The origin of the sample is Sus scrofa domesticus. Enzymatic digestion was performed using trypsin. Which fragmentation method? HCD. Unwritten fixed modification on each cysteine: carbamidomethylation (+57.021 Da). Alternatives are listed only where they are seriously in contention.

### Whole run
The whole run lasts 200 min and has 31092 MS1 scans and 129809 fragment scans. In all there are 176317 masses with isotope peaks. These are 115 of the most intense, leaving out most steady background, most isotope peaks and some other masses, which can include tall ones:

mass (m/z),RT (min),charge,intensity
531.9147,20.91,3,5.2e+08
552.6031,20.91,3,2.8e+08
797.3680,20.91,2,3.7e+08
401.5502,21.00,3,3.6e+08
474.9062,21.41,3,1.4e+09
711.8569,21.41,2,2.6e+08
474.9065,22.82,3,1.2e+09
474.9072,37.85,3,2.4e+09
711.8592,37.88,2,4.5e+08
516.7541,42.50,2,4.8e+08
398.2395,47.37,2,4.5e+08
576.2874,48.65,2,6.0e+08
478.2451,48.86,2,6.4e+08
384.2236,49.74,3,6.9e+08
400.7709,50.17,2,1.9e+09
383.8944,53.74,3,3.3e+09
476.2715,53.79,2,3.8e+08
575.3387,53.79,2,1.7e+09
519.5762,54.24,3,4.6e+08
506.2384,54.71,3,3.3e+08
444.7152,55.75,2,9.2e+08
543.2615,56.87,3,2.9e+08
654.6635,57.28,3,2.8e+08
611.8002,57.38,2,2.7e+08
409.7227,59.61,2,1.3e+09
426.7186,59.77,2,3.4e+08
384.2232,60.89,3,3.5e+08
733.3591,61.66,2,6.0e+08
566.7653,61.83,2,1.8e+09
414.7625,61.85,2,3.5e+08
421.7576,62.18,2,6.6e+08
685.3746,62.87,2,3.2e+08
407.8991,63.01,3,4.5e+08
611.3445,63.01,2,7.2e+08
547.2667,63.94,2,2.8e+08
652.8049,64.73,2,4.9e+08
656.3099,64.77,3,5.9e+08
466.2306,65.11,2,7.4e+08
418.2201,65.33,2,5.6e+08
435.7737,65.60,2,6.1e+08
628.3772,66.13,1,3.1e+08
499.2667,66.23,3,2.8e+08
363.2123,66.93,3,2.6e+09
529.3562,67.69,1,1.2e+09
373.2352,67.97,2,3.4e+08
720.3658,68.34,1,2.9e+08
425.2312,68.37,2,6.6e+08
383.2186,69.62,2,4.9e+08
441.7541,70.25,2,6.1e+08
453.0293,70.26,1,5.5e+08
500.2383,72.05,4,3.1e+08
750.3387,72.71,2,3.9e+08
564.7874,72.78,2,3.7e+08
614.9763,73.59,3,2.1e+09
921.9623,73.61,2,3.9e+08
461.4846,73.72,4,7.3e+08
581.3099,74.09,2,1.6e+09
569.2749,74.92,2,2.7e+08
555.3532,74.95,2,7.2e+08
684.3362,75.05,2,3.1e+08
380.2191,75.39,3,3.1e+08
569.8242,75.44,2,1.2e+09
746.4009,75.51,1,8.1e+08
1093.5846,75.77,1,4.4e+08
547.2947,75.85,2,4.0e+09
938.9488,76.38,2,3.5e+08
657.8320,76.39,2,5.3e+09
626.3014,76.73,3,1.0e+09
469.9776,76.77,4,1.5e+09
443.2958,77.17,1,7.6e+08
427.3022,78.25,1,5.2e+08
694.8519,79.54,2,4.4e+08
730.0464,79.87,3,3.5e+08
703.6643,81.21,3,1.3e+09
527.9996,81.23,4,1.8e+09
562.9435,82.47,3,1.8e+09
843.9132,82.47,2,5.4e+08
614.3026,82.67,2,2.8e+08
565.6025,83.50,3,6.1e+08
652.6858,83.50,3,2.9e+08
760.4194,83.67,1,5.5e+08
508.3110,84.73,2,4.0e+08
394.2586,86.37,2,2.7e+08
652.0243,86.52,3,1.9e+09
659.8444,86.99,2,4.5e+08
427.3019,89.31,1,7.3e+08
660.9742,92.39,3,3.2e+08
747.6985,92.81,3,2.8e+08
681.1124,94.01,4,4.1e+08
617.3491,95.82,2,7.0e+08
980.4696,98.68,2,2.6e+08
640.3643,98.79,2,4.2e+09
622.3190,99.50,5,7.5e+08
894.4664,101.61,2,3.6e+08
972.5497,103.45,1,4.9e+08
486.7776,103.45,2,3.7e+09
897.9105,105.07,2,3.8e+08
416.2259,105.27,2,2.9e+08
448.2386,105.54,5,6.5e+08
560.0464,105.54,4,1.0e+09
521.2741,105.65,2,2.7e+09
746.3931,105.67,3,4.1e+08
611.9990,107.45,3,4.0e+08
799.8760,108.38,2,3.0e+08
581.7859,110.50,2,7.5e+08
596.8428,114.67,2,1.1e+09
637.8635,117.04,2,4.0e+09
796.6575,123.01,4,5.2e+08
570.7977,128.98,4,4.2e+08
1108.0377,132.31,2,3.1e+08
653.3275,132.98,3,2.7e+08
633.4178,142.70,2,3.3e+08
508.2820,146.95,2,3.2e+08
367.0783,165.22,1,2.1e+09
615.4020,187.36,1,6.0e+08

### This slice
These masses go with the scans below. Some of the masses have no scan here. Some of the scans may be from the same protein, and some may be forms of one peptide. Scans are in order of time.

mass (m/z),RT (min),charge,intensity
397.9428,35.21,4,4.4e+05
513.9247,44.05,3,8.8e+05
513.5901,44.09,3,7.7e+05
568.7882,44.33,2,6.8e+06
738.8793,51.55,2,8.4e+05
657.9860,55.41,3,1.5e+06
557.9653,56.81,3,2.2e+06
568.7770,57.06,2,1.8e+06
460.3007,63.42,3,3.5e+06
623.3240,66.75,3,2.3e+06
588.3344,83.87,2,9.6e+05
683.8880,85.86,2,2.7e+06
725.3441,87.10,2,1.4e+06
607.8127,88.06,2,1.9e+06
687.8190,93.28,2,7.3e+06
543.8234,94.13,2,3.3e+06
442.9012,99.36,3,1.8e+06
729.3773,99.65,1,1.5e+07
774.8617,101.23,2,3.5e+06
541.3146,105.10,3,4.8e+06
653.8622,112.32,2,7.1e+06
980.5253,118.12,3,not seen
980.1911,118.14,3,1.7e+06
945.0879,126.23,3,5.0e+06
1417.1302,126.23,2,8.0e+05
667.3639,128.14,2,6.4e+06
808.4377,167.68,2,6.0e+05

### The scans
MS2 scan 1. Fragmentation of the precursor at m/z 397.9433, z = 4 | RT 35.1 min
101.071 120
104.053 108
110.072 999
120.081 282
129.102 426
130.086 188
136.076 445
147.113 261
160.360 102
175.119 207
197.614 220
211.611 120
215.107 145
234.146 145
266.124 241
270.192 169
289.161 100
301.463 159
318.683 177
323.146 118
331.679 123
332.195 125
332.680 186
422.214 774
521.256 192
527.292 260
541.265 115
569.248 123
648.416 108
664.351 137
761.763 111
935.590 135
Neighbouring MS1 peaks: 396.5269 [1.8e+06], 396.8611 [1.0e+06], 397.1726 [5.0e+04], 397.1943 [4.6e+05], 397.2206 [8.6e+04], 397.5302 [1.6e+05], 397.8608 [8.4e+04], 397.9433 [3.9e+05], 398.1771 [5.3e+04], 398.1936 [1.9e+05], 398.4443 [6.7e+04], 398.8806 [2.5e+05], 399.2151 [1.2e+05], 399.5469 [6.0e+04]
Peak annotations: y1 +K 147.113, y2 +S 234.146, b2 +RI 270.192, b4 +EQ 527.292, b5 +H 664.351, b5++ 332.680, y1-H2O 129.102, y1-NH3 130.086, internal QH 266.124, Imm-Q 101.071, Imm-H 110.072, Imm-F 120.081, Imm-Y 136.076
Potential peptides:
#1 RIEQHYFEDHSK [very likely, 90%]
Source protein: Metaxin-2 (MTX2, Q2L969)

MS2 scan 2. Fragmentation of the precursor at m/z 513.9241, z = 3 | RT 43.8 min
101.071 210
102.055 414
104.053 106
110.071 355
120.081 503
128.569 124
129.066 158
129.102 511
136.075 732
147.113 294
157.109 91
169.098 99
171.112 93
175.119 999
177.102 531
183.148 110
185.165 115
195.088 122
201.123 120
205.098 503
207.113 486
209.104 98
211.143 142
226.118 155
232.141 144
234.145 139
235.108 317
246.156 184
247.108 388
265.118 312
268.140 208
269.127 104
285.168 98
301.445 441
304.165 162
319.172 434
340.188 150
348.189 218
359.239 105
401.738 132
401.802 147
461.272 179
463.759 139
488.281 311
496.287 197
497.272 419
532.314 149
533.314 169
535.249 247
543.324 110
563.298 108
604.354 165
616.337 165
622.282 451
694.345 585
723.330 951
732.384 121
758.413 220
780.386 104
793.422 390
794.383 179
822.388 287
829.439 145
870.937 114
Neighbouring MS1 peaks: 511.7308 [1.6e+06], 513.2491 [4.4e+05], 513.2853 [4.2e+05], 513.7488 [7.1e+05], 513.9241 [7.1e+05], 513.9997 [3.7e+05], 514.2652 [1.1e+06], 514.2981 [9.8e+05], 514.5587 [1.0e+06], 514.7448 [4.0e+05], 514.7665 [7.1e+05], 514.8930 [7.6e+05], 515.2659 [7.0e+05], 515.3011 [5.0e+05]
Peak annotations: y1 +R 175.119, y2 +A 246.156, y3 +L 359.239, y4 +E 488.281, y5 +Q 616.337, b2 +QR 285.168, b7 794.383, y1-H2O 157.109, b2-NH3 268.140, a1 101.071, Imm-E 102.055
Potential peptides:
#1 QRPPEADEQELAR selected as M+1 [very likely, 90%]
Source protein: AP-3 complex subunit delta-1 (AP3D1, A0A8D1QL62)

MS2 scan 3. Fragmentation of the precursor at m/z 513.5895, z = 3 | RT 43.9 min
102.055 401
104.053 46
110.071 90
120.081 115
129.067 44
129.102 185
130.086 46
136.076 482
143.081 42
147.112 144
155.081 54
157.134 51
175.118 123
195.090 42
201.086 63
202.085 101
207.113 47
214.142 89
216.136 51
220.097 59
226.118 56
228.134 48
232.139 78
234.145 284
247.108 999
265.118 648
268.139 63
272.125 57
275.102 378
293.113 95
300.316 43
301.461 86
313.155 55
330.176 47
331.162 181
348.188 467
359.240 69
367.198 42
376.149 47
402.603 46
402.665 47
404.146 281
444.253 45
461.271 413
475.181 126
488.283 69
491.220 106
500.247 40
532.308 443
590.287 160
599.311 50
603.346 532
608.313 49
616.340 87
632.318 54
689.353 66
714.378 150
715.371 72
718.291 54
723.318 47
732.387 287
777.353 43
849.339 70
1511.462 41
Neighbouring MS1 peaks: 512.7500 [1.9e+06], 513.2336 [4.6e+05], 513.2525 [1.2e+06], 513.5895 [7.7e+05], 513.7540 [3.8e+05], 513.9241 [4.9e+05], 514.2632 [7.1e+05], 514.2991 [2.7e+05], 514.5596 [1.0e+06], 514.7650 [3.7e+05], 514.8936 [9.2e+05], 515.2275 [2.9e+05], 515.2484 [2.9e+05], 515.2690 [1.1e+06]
Peak annotations: y1 +R 175.118, y3 +LA 359.240, y4 +E 488.283, y5 +Q 616.340, b5 608.313, y5-NH3 599.311, b2-NH3 268.139, b7-NH3 777.353, Imm-E 102.055
Potential peptides:
#1 QRPPEADEQELAR [very likely, 90%]
Source protein: AP-3 complex subunit delta-1 (AP3D1, A0A8D1QL62)

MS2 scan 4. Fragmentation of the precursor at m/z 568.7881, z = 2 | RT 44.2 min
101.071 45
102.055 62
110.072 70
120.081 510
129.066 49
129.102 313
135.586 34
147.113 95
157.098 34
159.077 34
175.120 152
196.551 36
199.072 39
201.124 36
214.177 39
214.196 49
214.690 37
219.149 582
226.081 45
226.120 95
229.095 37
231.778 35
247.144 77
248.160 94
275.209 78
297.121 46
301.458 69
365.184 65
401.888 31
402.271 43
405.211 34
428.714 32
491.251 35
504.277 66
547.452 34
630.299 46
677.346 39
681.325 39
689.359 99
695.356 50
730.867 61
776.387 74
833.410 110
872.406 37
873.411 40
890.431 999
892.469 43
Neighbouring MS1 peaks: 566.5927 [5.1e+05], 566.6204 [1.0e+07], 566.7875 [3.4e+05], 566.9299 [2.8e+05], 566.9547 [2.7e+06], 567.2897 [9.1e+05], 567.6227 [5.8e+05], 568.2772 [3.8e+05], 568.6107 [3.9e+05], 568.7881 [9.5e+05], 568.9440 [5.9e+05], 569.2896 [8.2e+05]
Peak annotations: y1 +R 175.120, y3 +TE 405.211, y4 +V 504.277, y6 +GQ 689.359, y7 +S 776.387, y9 +GG 890.431, b2 +FV 247.144, b9 833.410, y9-H2O 872.406, y9-NH3 873.411, a2 219.149, internal VG-CO 129.102, internal VG 157.098, internal VT 201.124, Imm-Q 101.071, Imm-E 102.055, Imm-F 120.081
Potential peptides:
#1 FVGGSGQVTER [near certain, 99%]
Source protein: Amine oxidase [flavin-containing] B (MAOB, Q6PLK3)

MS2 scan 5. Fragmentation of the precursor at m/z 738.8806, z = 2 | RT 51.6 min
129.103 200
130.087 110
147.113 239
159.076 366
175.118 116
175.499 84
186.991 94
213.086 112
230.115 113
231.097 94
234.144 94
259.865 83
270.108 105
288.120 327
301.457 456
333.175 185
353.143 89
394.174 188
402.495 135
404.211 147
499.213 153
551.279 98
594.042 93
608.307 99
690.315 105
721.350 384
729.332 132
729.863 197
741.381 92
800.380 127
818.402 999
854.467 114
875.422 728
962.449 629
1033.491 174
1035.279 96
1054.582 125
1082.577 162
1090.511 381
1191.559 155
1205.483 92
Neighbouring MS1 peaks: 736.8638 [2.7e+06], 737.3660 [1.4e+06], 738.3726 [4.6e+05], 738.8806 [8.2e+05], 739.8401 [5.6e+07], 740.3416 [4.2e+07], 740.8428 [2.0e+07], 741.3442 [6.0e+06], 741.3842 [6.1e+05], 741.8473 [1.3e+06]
Peak annotations: y1 +K 147.113, y2 +S 234.144, y3 +C 394.174, b6 741.381, b7 +L 854.467, b9 +VE 1082.577, y1-H2O 129.103, y1-NH3 130.087, a9 1054.582, precursor-NH3++ 729.863
Potential peptides:
#1 RVVEEQLVECSK selected as M+1 [very likely, 90%]
Source protein: Plasmalemma vesicle associated protein (PLVAP, A0A8D0TX56)

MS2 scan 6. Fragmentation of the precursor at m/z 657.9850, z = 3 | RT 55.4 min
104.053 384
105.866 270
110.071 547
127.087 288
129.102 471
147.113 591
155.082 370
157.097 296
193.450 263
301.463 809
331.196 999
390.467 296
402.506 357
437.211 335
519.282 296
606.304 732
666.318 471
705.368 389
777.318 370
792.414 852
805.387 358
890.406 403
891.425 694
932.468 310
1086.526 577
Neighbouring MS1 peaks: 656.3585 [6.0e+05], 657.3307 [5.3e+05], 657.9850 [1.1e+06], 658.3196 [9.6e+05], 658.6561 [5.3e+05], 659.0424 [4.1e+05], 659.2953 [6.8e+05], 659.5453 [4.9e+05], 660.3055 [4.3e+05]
Peak annotations: y1 +K 147.113, y3 +PS 331.196, y5 +TS 519.282, y6 +S 606.304, y7 +V 705.368, y8 +S 792.414, b7 666.318, b10 +PAG 891.425, y1-H2O 129.102, y10-H2O 932.468, b10-H2O++ 437.211, a2 157.097, Imm-M 104.053, Imm-H 110.071
Potential peptides:
#1 SPLSHGSPAGMGTSVSTSPSK [very likely, 90%]
Source protein: Nuclear pore complex protein Nup214 (NUP214, A0A480QL67)

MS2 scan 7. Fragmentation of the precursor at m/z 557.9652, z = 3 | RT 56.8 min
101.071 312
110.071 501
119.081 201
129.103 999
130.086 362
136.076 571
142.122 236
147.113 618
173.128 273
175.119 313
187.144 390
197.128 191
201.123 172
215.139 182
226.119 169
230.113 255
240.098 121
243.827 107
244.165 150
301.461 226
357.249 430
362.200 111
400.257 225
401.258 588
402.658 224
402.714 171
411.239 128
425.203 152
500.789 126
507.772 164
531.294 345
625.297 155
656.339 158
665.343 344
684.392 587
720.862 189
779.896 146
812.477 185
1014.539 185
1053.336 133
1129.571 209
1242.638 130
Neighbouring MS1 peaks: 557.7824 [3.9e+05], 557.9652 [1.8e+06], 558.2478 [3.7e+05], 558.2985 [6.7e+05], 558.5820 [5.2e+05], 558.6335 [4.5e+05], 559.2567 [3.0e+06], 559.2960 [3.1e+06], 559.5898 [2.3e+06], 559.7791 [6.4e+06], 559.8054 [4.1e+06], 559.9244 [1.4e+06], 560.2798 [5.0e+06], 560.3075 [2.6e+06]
Peak annotations: y1 +K 147.113, y3 +PI 357.249, y6 +PTE 684.392, y7 +K 812.477, y9 +SD 1014.539, y9++ 507.772, y10 +D 1129.571, y11 +L 1242.638, y12++ +S 665.343, y14++ +TQ 779.896, b2 +LT 215.139, y1-H2O 129.103, y1-NH3 130.086, y12-H2O++ 656.339, y13-NH3++ 720.862, b2-H2O 197.128, a2 187.144, internal PTEP 425.203, Imm-Q 101.071
Potential peptides:
#1 LTQSLDSDKPTEPIK [near certain, 99%]
Source protein: Ras association (RalGDS/AF-6) and pleckstrin homology domains 1 (A0A8D1RL14)

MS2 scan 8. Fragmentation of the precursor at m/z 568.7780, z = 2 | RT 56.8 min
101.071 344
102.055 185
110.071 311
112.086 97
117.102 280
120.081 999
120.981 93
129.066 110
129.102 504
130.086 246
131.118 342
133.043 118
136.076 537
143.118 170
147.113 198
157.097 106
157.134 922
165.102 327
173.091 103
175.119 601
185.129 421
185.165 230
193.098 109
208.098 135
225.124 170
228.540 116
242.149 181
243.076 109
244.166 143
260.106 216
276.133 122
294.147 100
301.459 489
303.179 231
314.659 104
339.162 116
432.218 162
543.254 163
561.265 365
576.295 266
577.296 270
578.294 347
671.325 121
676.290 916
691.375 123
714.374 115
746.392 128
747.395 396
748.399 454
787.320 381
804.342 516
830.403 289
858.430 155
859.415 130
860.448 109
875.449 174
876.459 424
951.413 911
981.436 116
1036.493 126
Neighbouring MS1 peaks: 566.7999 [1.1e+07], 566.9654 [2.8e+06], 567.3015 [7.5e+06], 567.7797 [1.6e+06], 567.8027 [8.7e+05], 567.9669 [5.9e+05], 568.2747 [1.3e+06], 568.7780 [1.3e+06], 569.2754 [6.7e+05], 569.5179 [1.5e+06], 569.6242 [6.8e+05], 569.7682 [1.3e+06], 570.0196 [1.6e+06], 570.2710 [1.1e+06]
Peak annotations: y1 +R 175.119, y2 +Q 303.179, y3 +E 432.218, y4 +E 561.265, y5 +D 676.290, y6 +Q 804.342, y7 +F 951.413, b2 +AI 185.129, y4-H2O 543.254, y6-NH3 787.320, a2 157.134, Imm-Q 101.071, Imm-E 102.055, Imm-R-NH3 112.086, Imm-F 120.081
Potential peptides:
#1 AIFQDEEQR selected as M+1 [very likely, 90%]
Source protein: AP-3 complex subunit delta-1 (AP3D1, A0A8D1QL62)

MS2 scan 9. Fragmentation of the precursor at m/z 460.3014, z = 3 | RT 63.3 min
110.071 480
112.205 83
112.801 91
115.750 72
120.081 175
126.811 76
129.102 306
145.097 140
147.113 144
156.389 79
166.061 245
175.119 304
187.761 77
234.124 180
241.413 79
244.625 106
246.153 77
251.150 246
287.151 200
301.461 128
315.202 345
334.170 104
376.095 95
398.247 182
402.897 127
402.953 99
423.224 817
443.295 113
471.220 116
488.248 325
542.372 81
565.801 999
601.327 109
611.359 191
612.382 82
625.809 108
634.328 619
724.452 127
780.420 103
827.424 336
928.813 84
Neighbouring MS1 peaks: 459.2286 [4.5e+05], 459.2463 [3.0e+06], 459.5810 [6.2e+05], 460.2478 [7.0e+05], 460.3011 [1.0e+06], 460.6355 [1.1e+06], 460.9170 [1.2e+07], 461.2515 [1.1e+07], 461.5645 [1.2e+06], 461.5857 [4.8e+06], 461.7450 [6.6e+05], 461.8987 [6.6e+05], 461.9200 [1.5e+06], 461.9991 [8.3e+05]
Peak annotations: y1 +K 147.113, y3 +PA 315.202, y4 +K 443.295, y5 +V 542.372, b3 +RLQ 398.247, b5 +VN 611.359, b6 +L 724.452, y1-H2O 129.102
Potential peptides:
#1 RLQVNLLVKPAK [very likely, 90%]
Source protein: Platelet glycoprotein 4 (CD36, A0A0B8RW07)

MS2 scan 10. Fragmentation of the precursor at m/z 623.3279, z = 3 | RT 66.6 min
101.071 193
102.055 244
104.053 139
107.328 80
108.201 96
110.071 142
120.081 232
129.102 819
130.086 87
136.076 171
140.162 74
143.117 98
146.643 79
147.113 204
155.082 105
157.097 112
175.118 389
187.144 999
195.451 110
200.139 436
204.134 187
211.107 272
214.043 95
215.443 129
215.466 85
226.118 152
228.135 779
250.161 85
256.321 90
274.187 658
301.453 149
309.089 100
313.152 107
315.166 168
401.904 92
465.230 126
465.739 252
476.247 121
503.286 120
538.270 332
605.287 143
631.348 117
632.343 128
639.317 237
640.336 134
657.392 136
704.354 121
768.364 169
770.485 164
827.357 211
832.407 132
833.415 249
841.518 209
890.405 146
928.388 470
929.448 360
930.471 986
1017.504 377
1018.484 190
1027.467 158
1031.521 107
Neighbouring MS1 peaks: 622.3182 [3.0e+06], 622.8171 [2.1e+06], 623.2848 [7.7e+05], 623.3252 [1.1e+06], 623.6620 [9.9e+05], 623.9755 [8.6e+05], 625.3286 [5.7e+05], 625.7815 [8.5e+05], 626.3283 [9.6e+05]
Peak annotations: y1 +R 175.118, y4 +PHE 538.270, y5 +T 639.317, y6 +E 768.364, y7 +C 928.388, y8 +V 1027.467, b7 657.392, b8 +L 770.485, b9 +A 841.518, b3-H2O++ 157.097, Imm-E 102.055, Imm-H 110.071
Potential peptides:
#1 KTTGLVGLAVCETPHER [near certain, 99%]
Source protein: NADH dehydrogenase [ubiquinone] 1 alpha subcomplex subunit 5 (NDUFA5, A0A8D0UWW0)

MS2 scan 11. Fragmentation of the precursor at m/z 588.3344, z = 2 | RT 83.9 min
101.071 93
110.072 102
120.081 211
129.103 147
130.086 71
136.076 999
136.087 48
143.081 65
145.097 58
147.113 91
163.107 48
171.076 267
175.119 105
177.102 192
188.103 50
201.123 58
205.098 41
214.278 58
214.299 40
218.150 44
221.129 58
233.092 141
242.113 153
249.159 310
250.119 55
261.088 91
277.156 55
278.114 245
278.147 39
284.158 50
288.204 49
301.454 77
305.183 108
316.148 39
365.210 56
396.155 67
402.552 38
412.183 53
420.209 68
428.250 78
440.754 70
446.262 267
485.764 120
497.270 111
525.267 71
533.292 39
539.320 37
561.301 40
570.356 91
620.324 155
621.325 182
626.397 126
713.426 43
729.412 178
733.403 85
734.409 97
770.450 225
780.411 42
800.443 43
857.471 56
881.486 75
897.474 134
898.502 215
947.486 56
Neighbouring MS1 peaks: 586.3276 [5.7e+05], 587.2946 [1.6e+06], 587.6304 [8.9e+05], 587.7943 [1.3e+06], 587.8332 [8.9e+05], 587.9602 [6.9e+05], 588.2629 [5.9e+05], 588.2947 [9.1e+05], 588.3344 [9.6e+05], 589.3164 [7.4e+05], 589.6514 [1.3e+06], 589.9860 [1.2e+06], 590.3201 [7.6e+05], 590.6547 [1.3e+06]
Peak annotations: y1 +R 175.119, y2 +L 288.204, y5 +PLQ 626.397, y6 +S 713.426, y7 +G 770.450, y8 +Q 898.502, b2 +YL 277.156, y8-NH3 881.486, y8-H2O++ 440.754, a2 249.159, internal GSP 242.113, Imm-Q 101.071, Imm-Y 136.076
Potential peptides:
#1 YLQGSPLQLR selected as M+1 [near certain, 99%]
Source protein: Vasorin (VASN, A0A4X1VSA9)

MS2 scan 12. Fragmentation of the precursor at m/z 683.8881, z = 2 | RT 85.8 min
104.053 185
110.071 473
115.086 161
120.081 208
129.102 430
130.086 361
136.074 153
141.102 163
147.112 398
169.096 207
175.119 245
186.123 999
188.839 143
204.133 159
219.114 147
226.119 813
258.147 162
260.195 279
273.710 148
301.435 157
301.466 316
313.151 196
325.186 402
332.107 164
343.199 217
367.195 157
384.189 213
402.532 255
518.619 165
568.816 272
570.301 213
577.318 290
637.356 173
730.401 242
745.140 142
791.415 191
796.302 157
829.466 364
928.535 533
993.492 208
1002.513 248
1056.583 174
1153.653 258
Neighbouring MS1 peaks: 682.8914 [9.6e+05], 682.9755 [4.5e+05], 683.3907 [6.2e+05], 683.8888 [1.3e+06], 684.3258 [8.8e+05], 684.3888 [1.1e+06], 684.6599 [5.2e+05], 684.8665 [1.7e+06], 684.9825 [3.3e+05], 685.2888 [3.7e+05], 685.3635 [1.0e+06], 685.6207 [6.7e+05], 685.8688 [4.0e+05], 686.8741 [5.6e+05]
Peak annotations: y1 +K 147.112, y2 +L 260.195, y6 730.401, y7 +V 829.466, y8 +V 928.535, y9 +Q 1056.583, y10 +P 1153.653, y10++ 577.318, b6 637.356, y1-H2O 129.102, y1-NH3 130.086, y10-NH3++ 568.816, a2 186.123, internal VPQ 325.186
Potential peptides:
#1 NVPQVVNVQELK [near certain, 99%]
Source protein: Nuclear pore complex protein Nup214 (NUP214, A0A480QL67)

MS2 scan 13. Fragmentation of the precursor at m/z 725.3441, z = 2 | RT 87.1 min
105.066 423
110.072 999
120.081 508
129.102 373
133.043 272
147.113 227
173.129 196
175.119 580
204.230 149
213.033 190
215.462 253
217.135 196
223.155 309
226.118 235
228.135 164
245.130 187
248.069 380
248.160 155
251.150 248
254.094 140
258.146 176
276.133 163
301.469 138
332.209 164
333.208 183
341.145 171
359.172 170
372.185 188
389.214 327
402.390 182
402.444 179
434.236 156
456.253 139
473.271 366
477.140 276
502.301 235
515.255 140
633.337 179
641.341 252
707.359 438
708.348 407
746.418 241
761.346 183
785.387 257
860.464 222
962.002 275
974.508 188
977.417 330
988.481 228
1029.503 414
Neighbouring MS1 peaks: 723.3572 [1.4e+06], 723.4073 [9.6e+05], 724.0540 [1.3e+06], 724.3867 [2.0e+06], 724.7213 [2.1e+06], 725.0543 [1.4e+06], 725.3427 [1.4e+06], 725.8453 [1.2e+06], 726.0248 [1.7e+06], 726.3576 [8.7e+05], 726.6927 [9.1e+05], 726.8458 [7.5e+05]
Peak annotations: y1 +K 147.113, y3 +NQ 389.214, y4 +L 502.301, y5 +M 633.337, y6 +L 746.418, y7 +N 860.464, b2 +SC 248.069, b4 +ND 477.140, y1-H2O 129.102, y2-NH3 258.146, y3-NH3 372.185, Imm-C(cam) 133.043
Potential peptides:
#1 SCNDLNLMLNQK [near certain, 99%]
Source protein: Plasmalemma vesicle associated protein (PLVAP, A0A8D0TX56)

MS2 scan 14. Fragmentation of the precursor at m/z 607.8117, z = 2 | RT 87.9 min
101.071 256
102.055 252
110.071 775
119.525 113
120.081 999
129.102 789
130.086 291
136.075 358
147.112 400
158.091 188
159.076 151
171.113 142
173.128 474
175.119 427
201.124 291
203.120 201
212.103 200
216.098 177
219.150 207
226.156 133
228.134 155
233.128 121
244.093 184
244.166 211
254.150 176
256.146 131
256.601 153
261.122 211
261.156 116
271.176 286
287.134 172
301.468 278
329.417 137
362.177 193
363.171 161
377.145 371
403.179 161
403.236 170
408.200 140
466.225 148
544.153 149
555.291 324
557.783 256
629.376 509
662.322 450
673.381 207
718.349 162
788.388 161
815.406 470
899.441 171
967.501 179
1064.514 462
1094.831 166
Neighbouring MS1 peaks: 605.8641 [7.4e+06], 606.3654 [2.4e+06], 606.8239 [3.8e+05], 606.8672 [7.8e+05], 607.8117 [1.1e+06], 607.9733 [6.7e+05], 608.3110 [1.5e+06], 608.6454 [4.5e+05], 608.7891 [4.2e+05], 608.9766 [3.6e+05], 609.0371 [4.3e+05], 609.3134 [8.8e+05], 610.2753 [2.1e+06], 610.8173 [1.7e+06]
Peak annotations: y1 +K 147.112, y2 +N 261.156, y4 +FF 555.291, y5 +Y 718.349, y6 +P 815.406, y6++ 408.200, b2 +LG 171.113, y1-H2O 129.102, y1-NH3 130.086, b3-H2O 254.150, a3 244.166, internal GTQ 287.134, Imm-Q 101.071, Imm-F 120.081, Imm-Y 136.075
Potential peptides:
#1 LGTQPYFFNK [near certain, 99%]
Source protein: Metaxin-2 (MTX2, Q2L969)

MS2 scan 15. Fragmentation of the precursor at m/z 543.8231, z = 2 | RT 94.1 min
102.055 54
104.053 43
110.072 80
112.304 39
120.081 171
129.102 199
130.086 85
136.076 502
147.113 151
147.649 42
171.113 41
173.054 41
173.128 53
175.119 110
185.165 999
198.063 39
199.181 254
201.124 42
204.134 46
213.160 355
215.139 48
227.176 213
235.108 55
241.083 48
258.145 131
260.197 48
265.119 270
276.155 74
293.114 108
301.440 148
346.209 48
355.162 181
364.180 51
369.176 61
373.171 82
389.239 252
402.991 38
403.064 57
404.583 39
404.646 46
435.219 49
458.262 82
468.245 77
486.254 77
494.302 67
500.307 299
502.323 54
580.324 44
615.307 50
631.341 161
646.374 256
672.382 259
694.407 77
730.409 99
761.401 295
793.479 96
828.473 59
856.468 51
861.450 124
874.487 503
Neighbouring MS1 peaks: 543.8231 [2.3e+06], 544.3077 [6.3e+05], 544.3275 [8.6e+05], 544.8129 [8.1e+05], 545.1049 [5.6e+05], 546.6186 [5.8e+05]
Peak annotations: y1 +K 147.113, y2 +E 276.155, y3 +L 389.239, y4 +I 502.323, y6 +GS 646.374, y7 +D 761.401, y8 +L 874.487, b2 +VI 213.160, y1-H2O 129.102, y1-NH3 130.086, y2-H2O 258.145, y8-H2O 856.468, b8-H2O 793.479, a2 185.165, internal DG 173.054, internal SI-CO 173.128, internal IL-CO 199.181, internal SI 201.124, internal IL 227.176, internal LDGS 373.171, Imm-E 102.055
Potential peptides:
#1 VILDGSILEK [near certain, 99%]
Source protein: Prostaglandin reductase 2 (PTGR2, A0A8D0QAL7)

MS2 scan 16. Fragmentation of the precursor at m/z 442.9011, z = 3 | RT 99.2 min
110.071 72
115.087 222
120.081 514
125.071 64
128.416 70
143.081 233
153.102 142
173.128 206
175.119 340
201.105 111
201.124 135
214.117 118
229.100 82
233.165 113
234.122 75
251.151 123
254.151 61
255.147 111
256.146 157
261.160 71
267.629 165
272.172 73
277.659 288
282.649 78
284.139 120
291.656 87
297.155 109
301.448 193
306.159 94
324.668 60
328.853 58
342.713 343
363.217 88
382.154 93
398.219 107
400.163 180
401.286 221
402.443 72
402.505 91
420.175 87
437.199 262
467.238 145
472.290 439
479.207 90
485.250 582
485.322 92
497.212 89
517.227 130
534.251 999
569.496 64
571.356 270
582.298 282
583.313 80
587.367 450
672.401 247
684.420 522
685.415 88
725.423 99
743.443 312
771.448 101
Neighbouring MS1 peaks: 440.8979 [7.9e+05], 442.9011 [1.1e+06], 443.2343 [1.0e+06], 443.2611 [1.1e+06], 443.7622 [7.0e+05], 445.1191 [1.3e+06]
Peak annotations: y1 +R 175.119, y2 +M 306.159, y3 +M 437.199, y4 +P 534.251, y4++ 267.629, b2 +IH 251.151, b3 +F 398.219, b4 +S 485.250, b5 +P 582.298, b5++ 291.656, y3-NH3 420.175, y4-NH3 517.227, b4-H2O 467.238, b4-H2O++ 234.122, b5-H2O++ 282.649, Imm-H 110.071, Imm-F 120.081
Potential peptides:
#1 IHFSPPLPMMR selected as M+1 [near certain, 99%]
Source protein: Amine oxidase [flavin-containing] B (MAOB, Q6PLK3)

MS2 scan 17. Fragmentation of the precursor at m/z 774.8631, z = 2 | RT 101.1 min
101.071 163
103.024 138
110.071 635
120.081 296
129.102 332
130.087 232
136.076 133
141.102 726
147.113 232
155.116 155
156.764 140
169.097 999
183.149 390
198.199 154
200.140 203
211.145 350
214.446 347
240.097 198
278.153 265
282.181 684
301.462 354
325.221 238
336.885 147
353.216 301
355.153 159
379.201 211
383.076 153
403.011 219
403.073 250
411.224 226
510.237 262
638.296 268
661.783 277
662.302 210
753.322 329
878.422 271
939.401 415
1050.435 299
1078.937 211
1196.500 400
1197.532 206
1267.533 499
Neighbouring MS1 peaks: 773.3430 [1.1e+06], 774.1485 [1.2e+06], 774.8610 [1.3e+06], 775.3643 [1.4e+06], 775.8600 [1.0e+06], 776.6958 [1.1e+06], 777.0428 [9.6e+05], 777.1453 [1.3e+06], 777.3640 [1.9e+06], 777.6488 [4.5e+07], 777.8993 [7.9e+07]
Peak annotations: y1 +K 147.113, y2 +M 278.153, y3 +T 379.201, y4 +M 510.237, y5 +Q 638.296, y6 +D 753.322, y7 +W 939.401, y9 +EQ 1196.500, y10 +A 1267.533, b2 +AP 169.097, b3 +L 282.181, b4 +A 353.216, y1-H2O 129.102, y1-NH3 130.087, y8-NH3 1050.435, a2 141.102, a4 325.221, internal PL-CO 183.149, internal PL 211.145, internal PLAE 411.224, Imm-Q 101.071
Potential peptides:
#1 APLAEQWDQMTMK [near certain, 99%]
Source protein: Amine oxidase [flavin-containing] B (MAOB, Q6PLK3)

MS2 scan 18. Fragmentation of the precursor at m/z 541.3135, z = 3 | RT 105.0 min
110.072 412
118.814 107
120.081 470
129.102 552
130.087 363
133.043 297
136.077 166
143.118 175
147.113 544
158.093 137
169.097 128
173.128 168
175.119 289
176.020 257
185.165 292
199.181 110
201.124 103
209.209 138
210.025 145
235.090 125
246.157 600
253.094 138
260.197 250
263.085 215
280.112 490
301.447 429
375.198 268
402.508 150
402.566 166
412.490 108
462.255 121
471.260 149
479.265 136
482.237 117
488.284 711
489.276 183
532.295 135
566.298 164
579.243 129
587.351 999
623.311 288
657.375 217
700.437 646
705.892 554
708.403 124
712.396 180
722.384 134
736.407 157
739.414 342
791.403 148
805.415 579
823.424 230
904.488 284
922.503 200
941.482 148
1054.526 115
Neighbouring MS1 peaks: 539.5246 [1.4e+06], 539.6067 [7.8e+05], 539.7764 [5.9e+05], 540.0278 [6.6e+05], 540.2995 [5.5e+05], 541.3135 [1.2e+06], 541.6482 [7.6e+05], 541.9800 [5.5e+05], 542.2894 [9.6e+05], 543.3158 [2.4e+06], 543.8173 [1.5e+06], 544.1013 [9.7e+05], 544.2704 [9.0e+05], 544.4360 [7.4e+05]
Peak annotations: y1 +R 175.119, y2 +A 246.157, y3 +E 375.198, y4 +L 488.284, y5 +V 587.351, y6 +I 700.437, b4 479.265, b5 +S 566.298, b6 +G 623.311, b7 +L 736.407, b8 +S 823.424, b9 +V 922.503, y1-NH3 158.093, y4-NH3 471.260, b8-H2O 805.415, b9-H2O 904.488, a2 199.181, a7 708.403, internal LS-CO 173.128, internal LS 201.124, internal HD 253.094, Imm-H 110.072
Potential peptides:
#1 LLHDSGLSVIVLEAR [near certain, 99%]
Source protein: a variant or close relative of Amine oxidase [flavin-containing] B (MAOB, Q6PLK3)

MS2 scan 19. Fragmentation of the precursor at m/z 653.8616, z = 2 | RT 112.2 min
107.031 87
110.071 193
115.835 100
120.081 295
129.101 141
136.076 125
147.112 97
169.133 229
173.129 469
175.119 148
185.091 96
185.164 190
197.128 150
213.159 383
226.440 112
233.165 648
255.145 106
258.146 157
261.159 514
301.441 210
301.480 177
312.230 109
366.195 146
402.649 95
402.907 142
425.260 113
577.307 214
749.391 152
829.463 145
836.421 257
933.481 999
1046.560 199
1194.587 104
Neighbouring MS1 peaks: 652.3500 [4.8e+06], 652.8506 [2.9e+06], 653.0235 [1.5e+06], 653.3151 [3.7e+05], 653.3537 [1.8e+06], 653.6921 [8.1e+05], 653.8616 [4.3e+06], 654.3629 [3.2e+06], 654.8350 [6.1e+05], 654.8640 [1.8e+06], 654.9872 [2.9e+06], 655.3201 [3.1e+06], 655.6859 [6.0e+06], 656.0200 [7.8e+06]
Peak annotations: y1 +R 175.119, y5 577.307, y7 +TA 749.391, y8 +S 836.421, y9 +P 933.481, y10 +L 1046.560, b2 +FI 261.159, y2-NH3 255.145, y7-H2O++ 366.195, a2 233.165, internal PS 185.091, Imm-F 120.081
Potential peptides:
#1 FILPSTAFASPR [near certain, 99%]
Source protein: Platelet glycoprotein 4 (CD36, A0A0B8RW07)

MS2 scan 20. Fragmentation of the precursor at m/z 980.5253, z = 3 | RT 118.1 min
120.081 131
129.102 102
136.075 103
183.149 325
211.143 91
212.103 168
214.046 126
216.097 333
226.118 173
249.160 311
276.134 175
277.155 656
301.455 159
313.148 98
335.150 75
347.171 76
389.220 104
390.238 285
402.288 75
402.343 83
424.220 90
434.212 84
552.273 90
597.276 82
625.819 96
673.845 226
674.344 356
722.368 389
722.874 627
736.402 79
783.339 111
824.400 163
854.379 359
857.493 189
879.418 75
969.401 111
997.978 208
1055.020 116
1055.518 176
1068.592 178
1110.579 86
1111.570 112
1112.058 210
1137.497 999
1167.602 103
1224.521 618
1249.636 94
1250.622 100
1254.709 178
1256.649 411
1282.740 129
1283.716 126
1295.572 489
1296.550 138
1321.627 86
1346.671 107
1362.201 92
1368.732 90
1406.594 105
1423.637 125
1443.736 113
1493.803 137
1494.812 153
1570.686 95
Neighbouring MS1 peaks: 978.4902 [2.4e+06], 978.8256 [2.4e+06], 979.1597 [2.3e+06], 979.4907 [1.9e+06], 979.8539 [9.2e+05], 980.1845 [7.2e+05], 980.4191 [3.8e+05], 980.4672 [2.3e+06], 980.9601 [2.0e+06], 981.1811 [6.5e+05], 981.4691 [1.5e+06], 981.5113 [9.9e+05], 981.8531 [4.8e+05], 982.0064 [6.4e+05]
Peak annotations: y4 552.273, y11 1249.636, y12 +P 1346.671, y12++ 673.845, y13 +P 1443.736, y13++ 722.368, y24++ 1256.649, b2 +SQ 216.097, b3 +P 313.148, b13 1282.740, b15 +PN[Deamidated] 1494.812, y1-H2O 129.102, y2-NH3 277.155, b11-H2O 1068.592, Imm-F 120.081, y12++ isotope 674.344, y13++ isotope 722.874
Potential peptides:
#1 SQPIPGPRPVGPVPN[Deamidated]PPPIDSATLEEFK selected as M+2 [likely, 65%]
#2 SQPIPGPRPVGPVPNPPPIDSATLEEFK selected as M+3 [long shot, 25%]
Deamidation and a 13C precursor both add about 1 Da.
Source protein: Plasmalemma vesicle associated protein (PLVAP, A0A8D0TX56)

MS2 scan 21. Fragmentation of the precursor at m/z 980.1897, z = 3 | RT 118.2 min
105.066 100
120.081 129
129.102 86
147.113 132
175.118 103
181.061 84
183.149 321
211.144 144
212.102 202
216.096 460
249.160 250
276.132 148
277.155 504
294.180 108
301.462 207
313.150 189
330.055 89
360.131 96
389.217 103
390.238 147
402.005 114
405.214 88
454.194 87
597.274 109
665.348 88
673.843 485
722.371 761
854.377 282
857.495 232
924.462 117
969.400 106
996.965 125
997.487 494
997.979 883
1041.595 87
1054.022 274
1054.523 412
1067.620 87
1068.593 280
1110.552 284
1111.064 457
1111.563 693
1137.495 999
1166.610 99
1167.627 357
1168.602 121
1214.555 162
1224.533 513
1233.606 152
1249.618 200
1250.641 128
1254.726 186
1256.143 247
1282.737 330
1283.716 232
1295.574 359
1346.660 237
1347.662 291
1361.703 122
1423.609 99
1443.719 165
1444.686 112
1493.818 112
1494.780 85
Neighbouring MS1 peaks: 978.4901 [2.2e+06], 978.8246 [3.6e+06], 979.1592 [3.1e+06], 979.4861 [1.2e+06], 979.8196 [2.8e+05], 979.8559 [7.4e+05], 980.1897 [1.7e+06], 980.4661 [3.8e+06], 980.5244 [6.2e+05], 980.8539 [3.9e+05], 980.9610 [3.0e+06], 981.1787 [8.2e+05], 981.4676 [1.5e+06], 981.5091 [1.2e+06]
Peak annotations: y1 +K 147.113, y2 +F 294.180, y5 +LEE 665.348, y8 +SAT 924.462, y11 +PID 1249.618, y12 +P 1346.660, y12++ 673.843, y13 +P 1443.719, y13++ 722.371, y24++ 1256.143, b2 +SQ 216.096, b3 +P 313.150, b13 1282.737, b15 +PN 1493.818, y1-H2O 129.102, y2-NH3 277.155, y3-H2O 405.214, b11-H2O 1068.593, b12-NH3 1166.610, a13 1254.726, Imm-F 120.081, y12 isotope 1347.662
Potential peptides:
#1 SQPIPGPRPVGPVPNPPPIDSATLEEFK selected as M+2 [very likely, 90%]
Source protein: Plasmalemma vesicle associated protein (PLVAP, A0A8D0TX56)

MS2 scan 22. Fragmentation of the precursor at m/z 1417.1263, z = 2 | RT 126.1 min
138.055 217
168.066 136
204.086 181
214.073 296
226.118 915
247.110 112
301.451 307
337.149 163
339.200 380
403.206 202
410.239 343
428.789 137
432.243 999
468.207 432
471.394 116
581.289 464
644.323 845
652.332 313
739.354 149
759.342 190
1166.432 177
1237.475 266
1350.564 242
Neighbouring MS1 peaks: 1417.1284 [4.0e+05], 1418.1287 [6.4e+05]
Peak annotations: y4 432.243, y6 +PD 644.323, y7 +D 759.342, y10 +CCS 1166.432, y11 +A 1237.475, y12 +L 1350.564, b4 468.207, b5 +L 581.289, b6 +A 652.332, b7 +S 739.354, internal PQ 226.118, internal PQL 339.200, internal PQLA 410.239
Potential peptides:
#1 [Acetyl]-AEPQLASSGLTDEAALACCSDPDPSTK [very likely, 90%]
Source protein: Lactoylglutathione lyase (GLO1, A0A0B8RTN5)

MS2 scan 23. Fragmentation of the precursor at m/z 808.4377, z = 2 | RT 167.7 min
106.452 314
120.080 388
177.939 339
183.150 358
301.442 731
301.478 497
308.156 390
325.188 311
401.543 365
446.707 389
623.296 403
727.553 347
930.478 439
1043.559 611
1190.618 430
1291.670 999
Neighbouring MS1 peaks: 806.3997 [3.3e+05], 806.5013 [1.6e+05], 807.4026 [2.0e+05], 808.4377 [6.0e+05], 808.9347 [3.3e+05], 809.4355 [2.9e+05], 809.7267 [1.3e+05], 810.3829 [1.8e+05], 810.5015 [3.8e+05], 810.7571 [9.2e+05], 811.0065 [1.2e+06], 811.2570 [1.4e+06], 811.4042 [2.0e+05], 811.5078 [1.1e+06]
Peak annotations: y7 930.478, y8 +L 1043.559, y9 +F 1190.618, y10 +T 1291.670, b3 +NPI 325.188, b3-NH3 308.156, Imm-F 120.080
Potential peptides:
#1 NPITFLDLNNLWR [very likely, 90%]
Source protein: Amine oxidase [flavin-containing] B (MAOB, Q6PLK3)

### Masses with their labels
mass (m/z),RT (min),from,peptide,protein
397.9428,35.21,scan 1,RIEQHYFEDHSK,MTX2
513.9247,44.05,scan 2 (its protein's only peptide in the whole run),QRPPEADEQELAR selected as M+1,AP3D1 (rests on one peptide)
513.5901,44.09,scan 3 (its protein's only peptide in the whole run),QRPPEADEQELAR,AP3D1 (rests on one peptide)
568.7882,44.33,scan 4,FVGGSGQVTER,MAOB
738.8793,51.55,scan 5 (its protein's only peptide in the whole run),RVVEEQLVECSK selected as M+1,PLVAP (rests on one peptide)
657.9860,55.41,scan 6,SPLSHGSPAGMGTSVSTSPSK,NUP214
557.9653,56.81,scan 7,LTQSLDSDKPTEPIK,Ras association (RalGDS/AF-6) and pleckstrin homology domains 1 (A0A8D1RL14)
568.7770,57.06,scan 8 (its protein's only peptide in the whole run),AIFQDEEQR selected as M+1,AP3D1 (rests on one peptide)
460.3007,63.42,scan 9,RLQVNLLVKPAK,CD36
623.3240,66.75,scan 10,KTTGLVGLAVCETPHER,NDUFA5
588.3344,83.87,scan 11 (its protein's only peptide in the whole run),YLQGSPLQLR selected as M+1,VASN (rests on one peptide)
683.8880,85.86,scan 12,NVPQVVNVQELK,NUP214
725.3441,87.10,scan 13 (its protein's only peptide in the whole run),SCNDLNLMLNQK,PLVAP (rests on one peptide)
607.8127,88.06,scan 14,LGTQPYFFNK,MTX2
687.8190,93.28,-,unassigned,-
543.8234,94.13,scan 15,VILDGSILEK,PTGR2
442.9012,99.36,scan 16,IHFSPPLPMMR selected as M+1,MAOB
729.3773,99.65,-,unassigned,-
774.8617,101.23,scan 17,APLAEQWDQMTMK,MAOB
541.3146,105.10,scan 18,LLHDSGLSVIVLEAR,a variant or close relative of MAOB
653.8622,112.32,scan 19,FILPSTAFASPR,CD36
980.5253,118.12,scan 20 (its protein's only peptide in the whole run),SQPIPGPRPVGPVPN[Deamidated]PPPIDSATLEEFK selected as M+2 (uncertain),PLVAP (rests on one peptide)
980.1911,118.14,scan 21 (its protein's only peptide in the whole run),SQPIPGPRPVGPVPNPPPIDSATLEEFK selected as M+2,PLVAP (rests on one peptide)
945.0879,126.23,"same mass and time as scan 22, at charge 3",[Acetyl]-AEPQLASSGLTDEAALACCSDPDPSTK,GLO1
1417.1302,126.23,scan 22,[Acetyl]-AEPQLASSGLTDEAALACCSDPDPSTK,GLO1
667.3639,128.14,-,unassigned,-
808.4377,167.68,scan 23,NPITFLDLNNLWR,MAOB

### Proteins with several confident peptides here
- Scans 1 and 14: 2 peptides of Metaxin-2 (MTX2, Q2L969). These scans cover residues 197-206 and 248-259 of its 267 residues.
- Scans 2, 3 and 8: 2 peptides of AP-3 complex subunit delta-1 (AP3D1, A0A8D1QL62). These scans cover residues 662-670 and 674-686 of its 1234 residues.
- Scans 4, 16, 17, 18 and 23: 5 peptides of Amine oxidase [flavin-containing] B (MAOB, Q6PLK3) or of its close relatives.
- Scans 5, 13, 20 and 21: 3 peptides of Plasmalemma vesicle associated protein (PLVAP, A0A8D0TX56). These scans cover residues 153-164, 191-202 and 394-421 of its 441 residues.
- Scans 6 and 12: 2 peptides of Nuclear pore complex protein Nup214 (NUP214, A0A480QL67). These scans cover residues 1039-1059 and 1118-1129 of its 2081 residues.
- Scans 9 and 19: 2 peptides of Platelet glycoprotein 4 (CD36, A0A0B8RW07). These scans cover residues 293-304 and 386-397 of its 472 residues.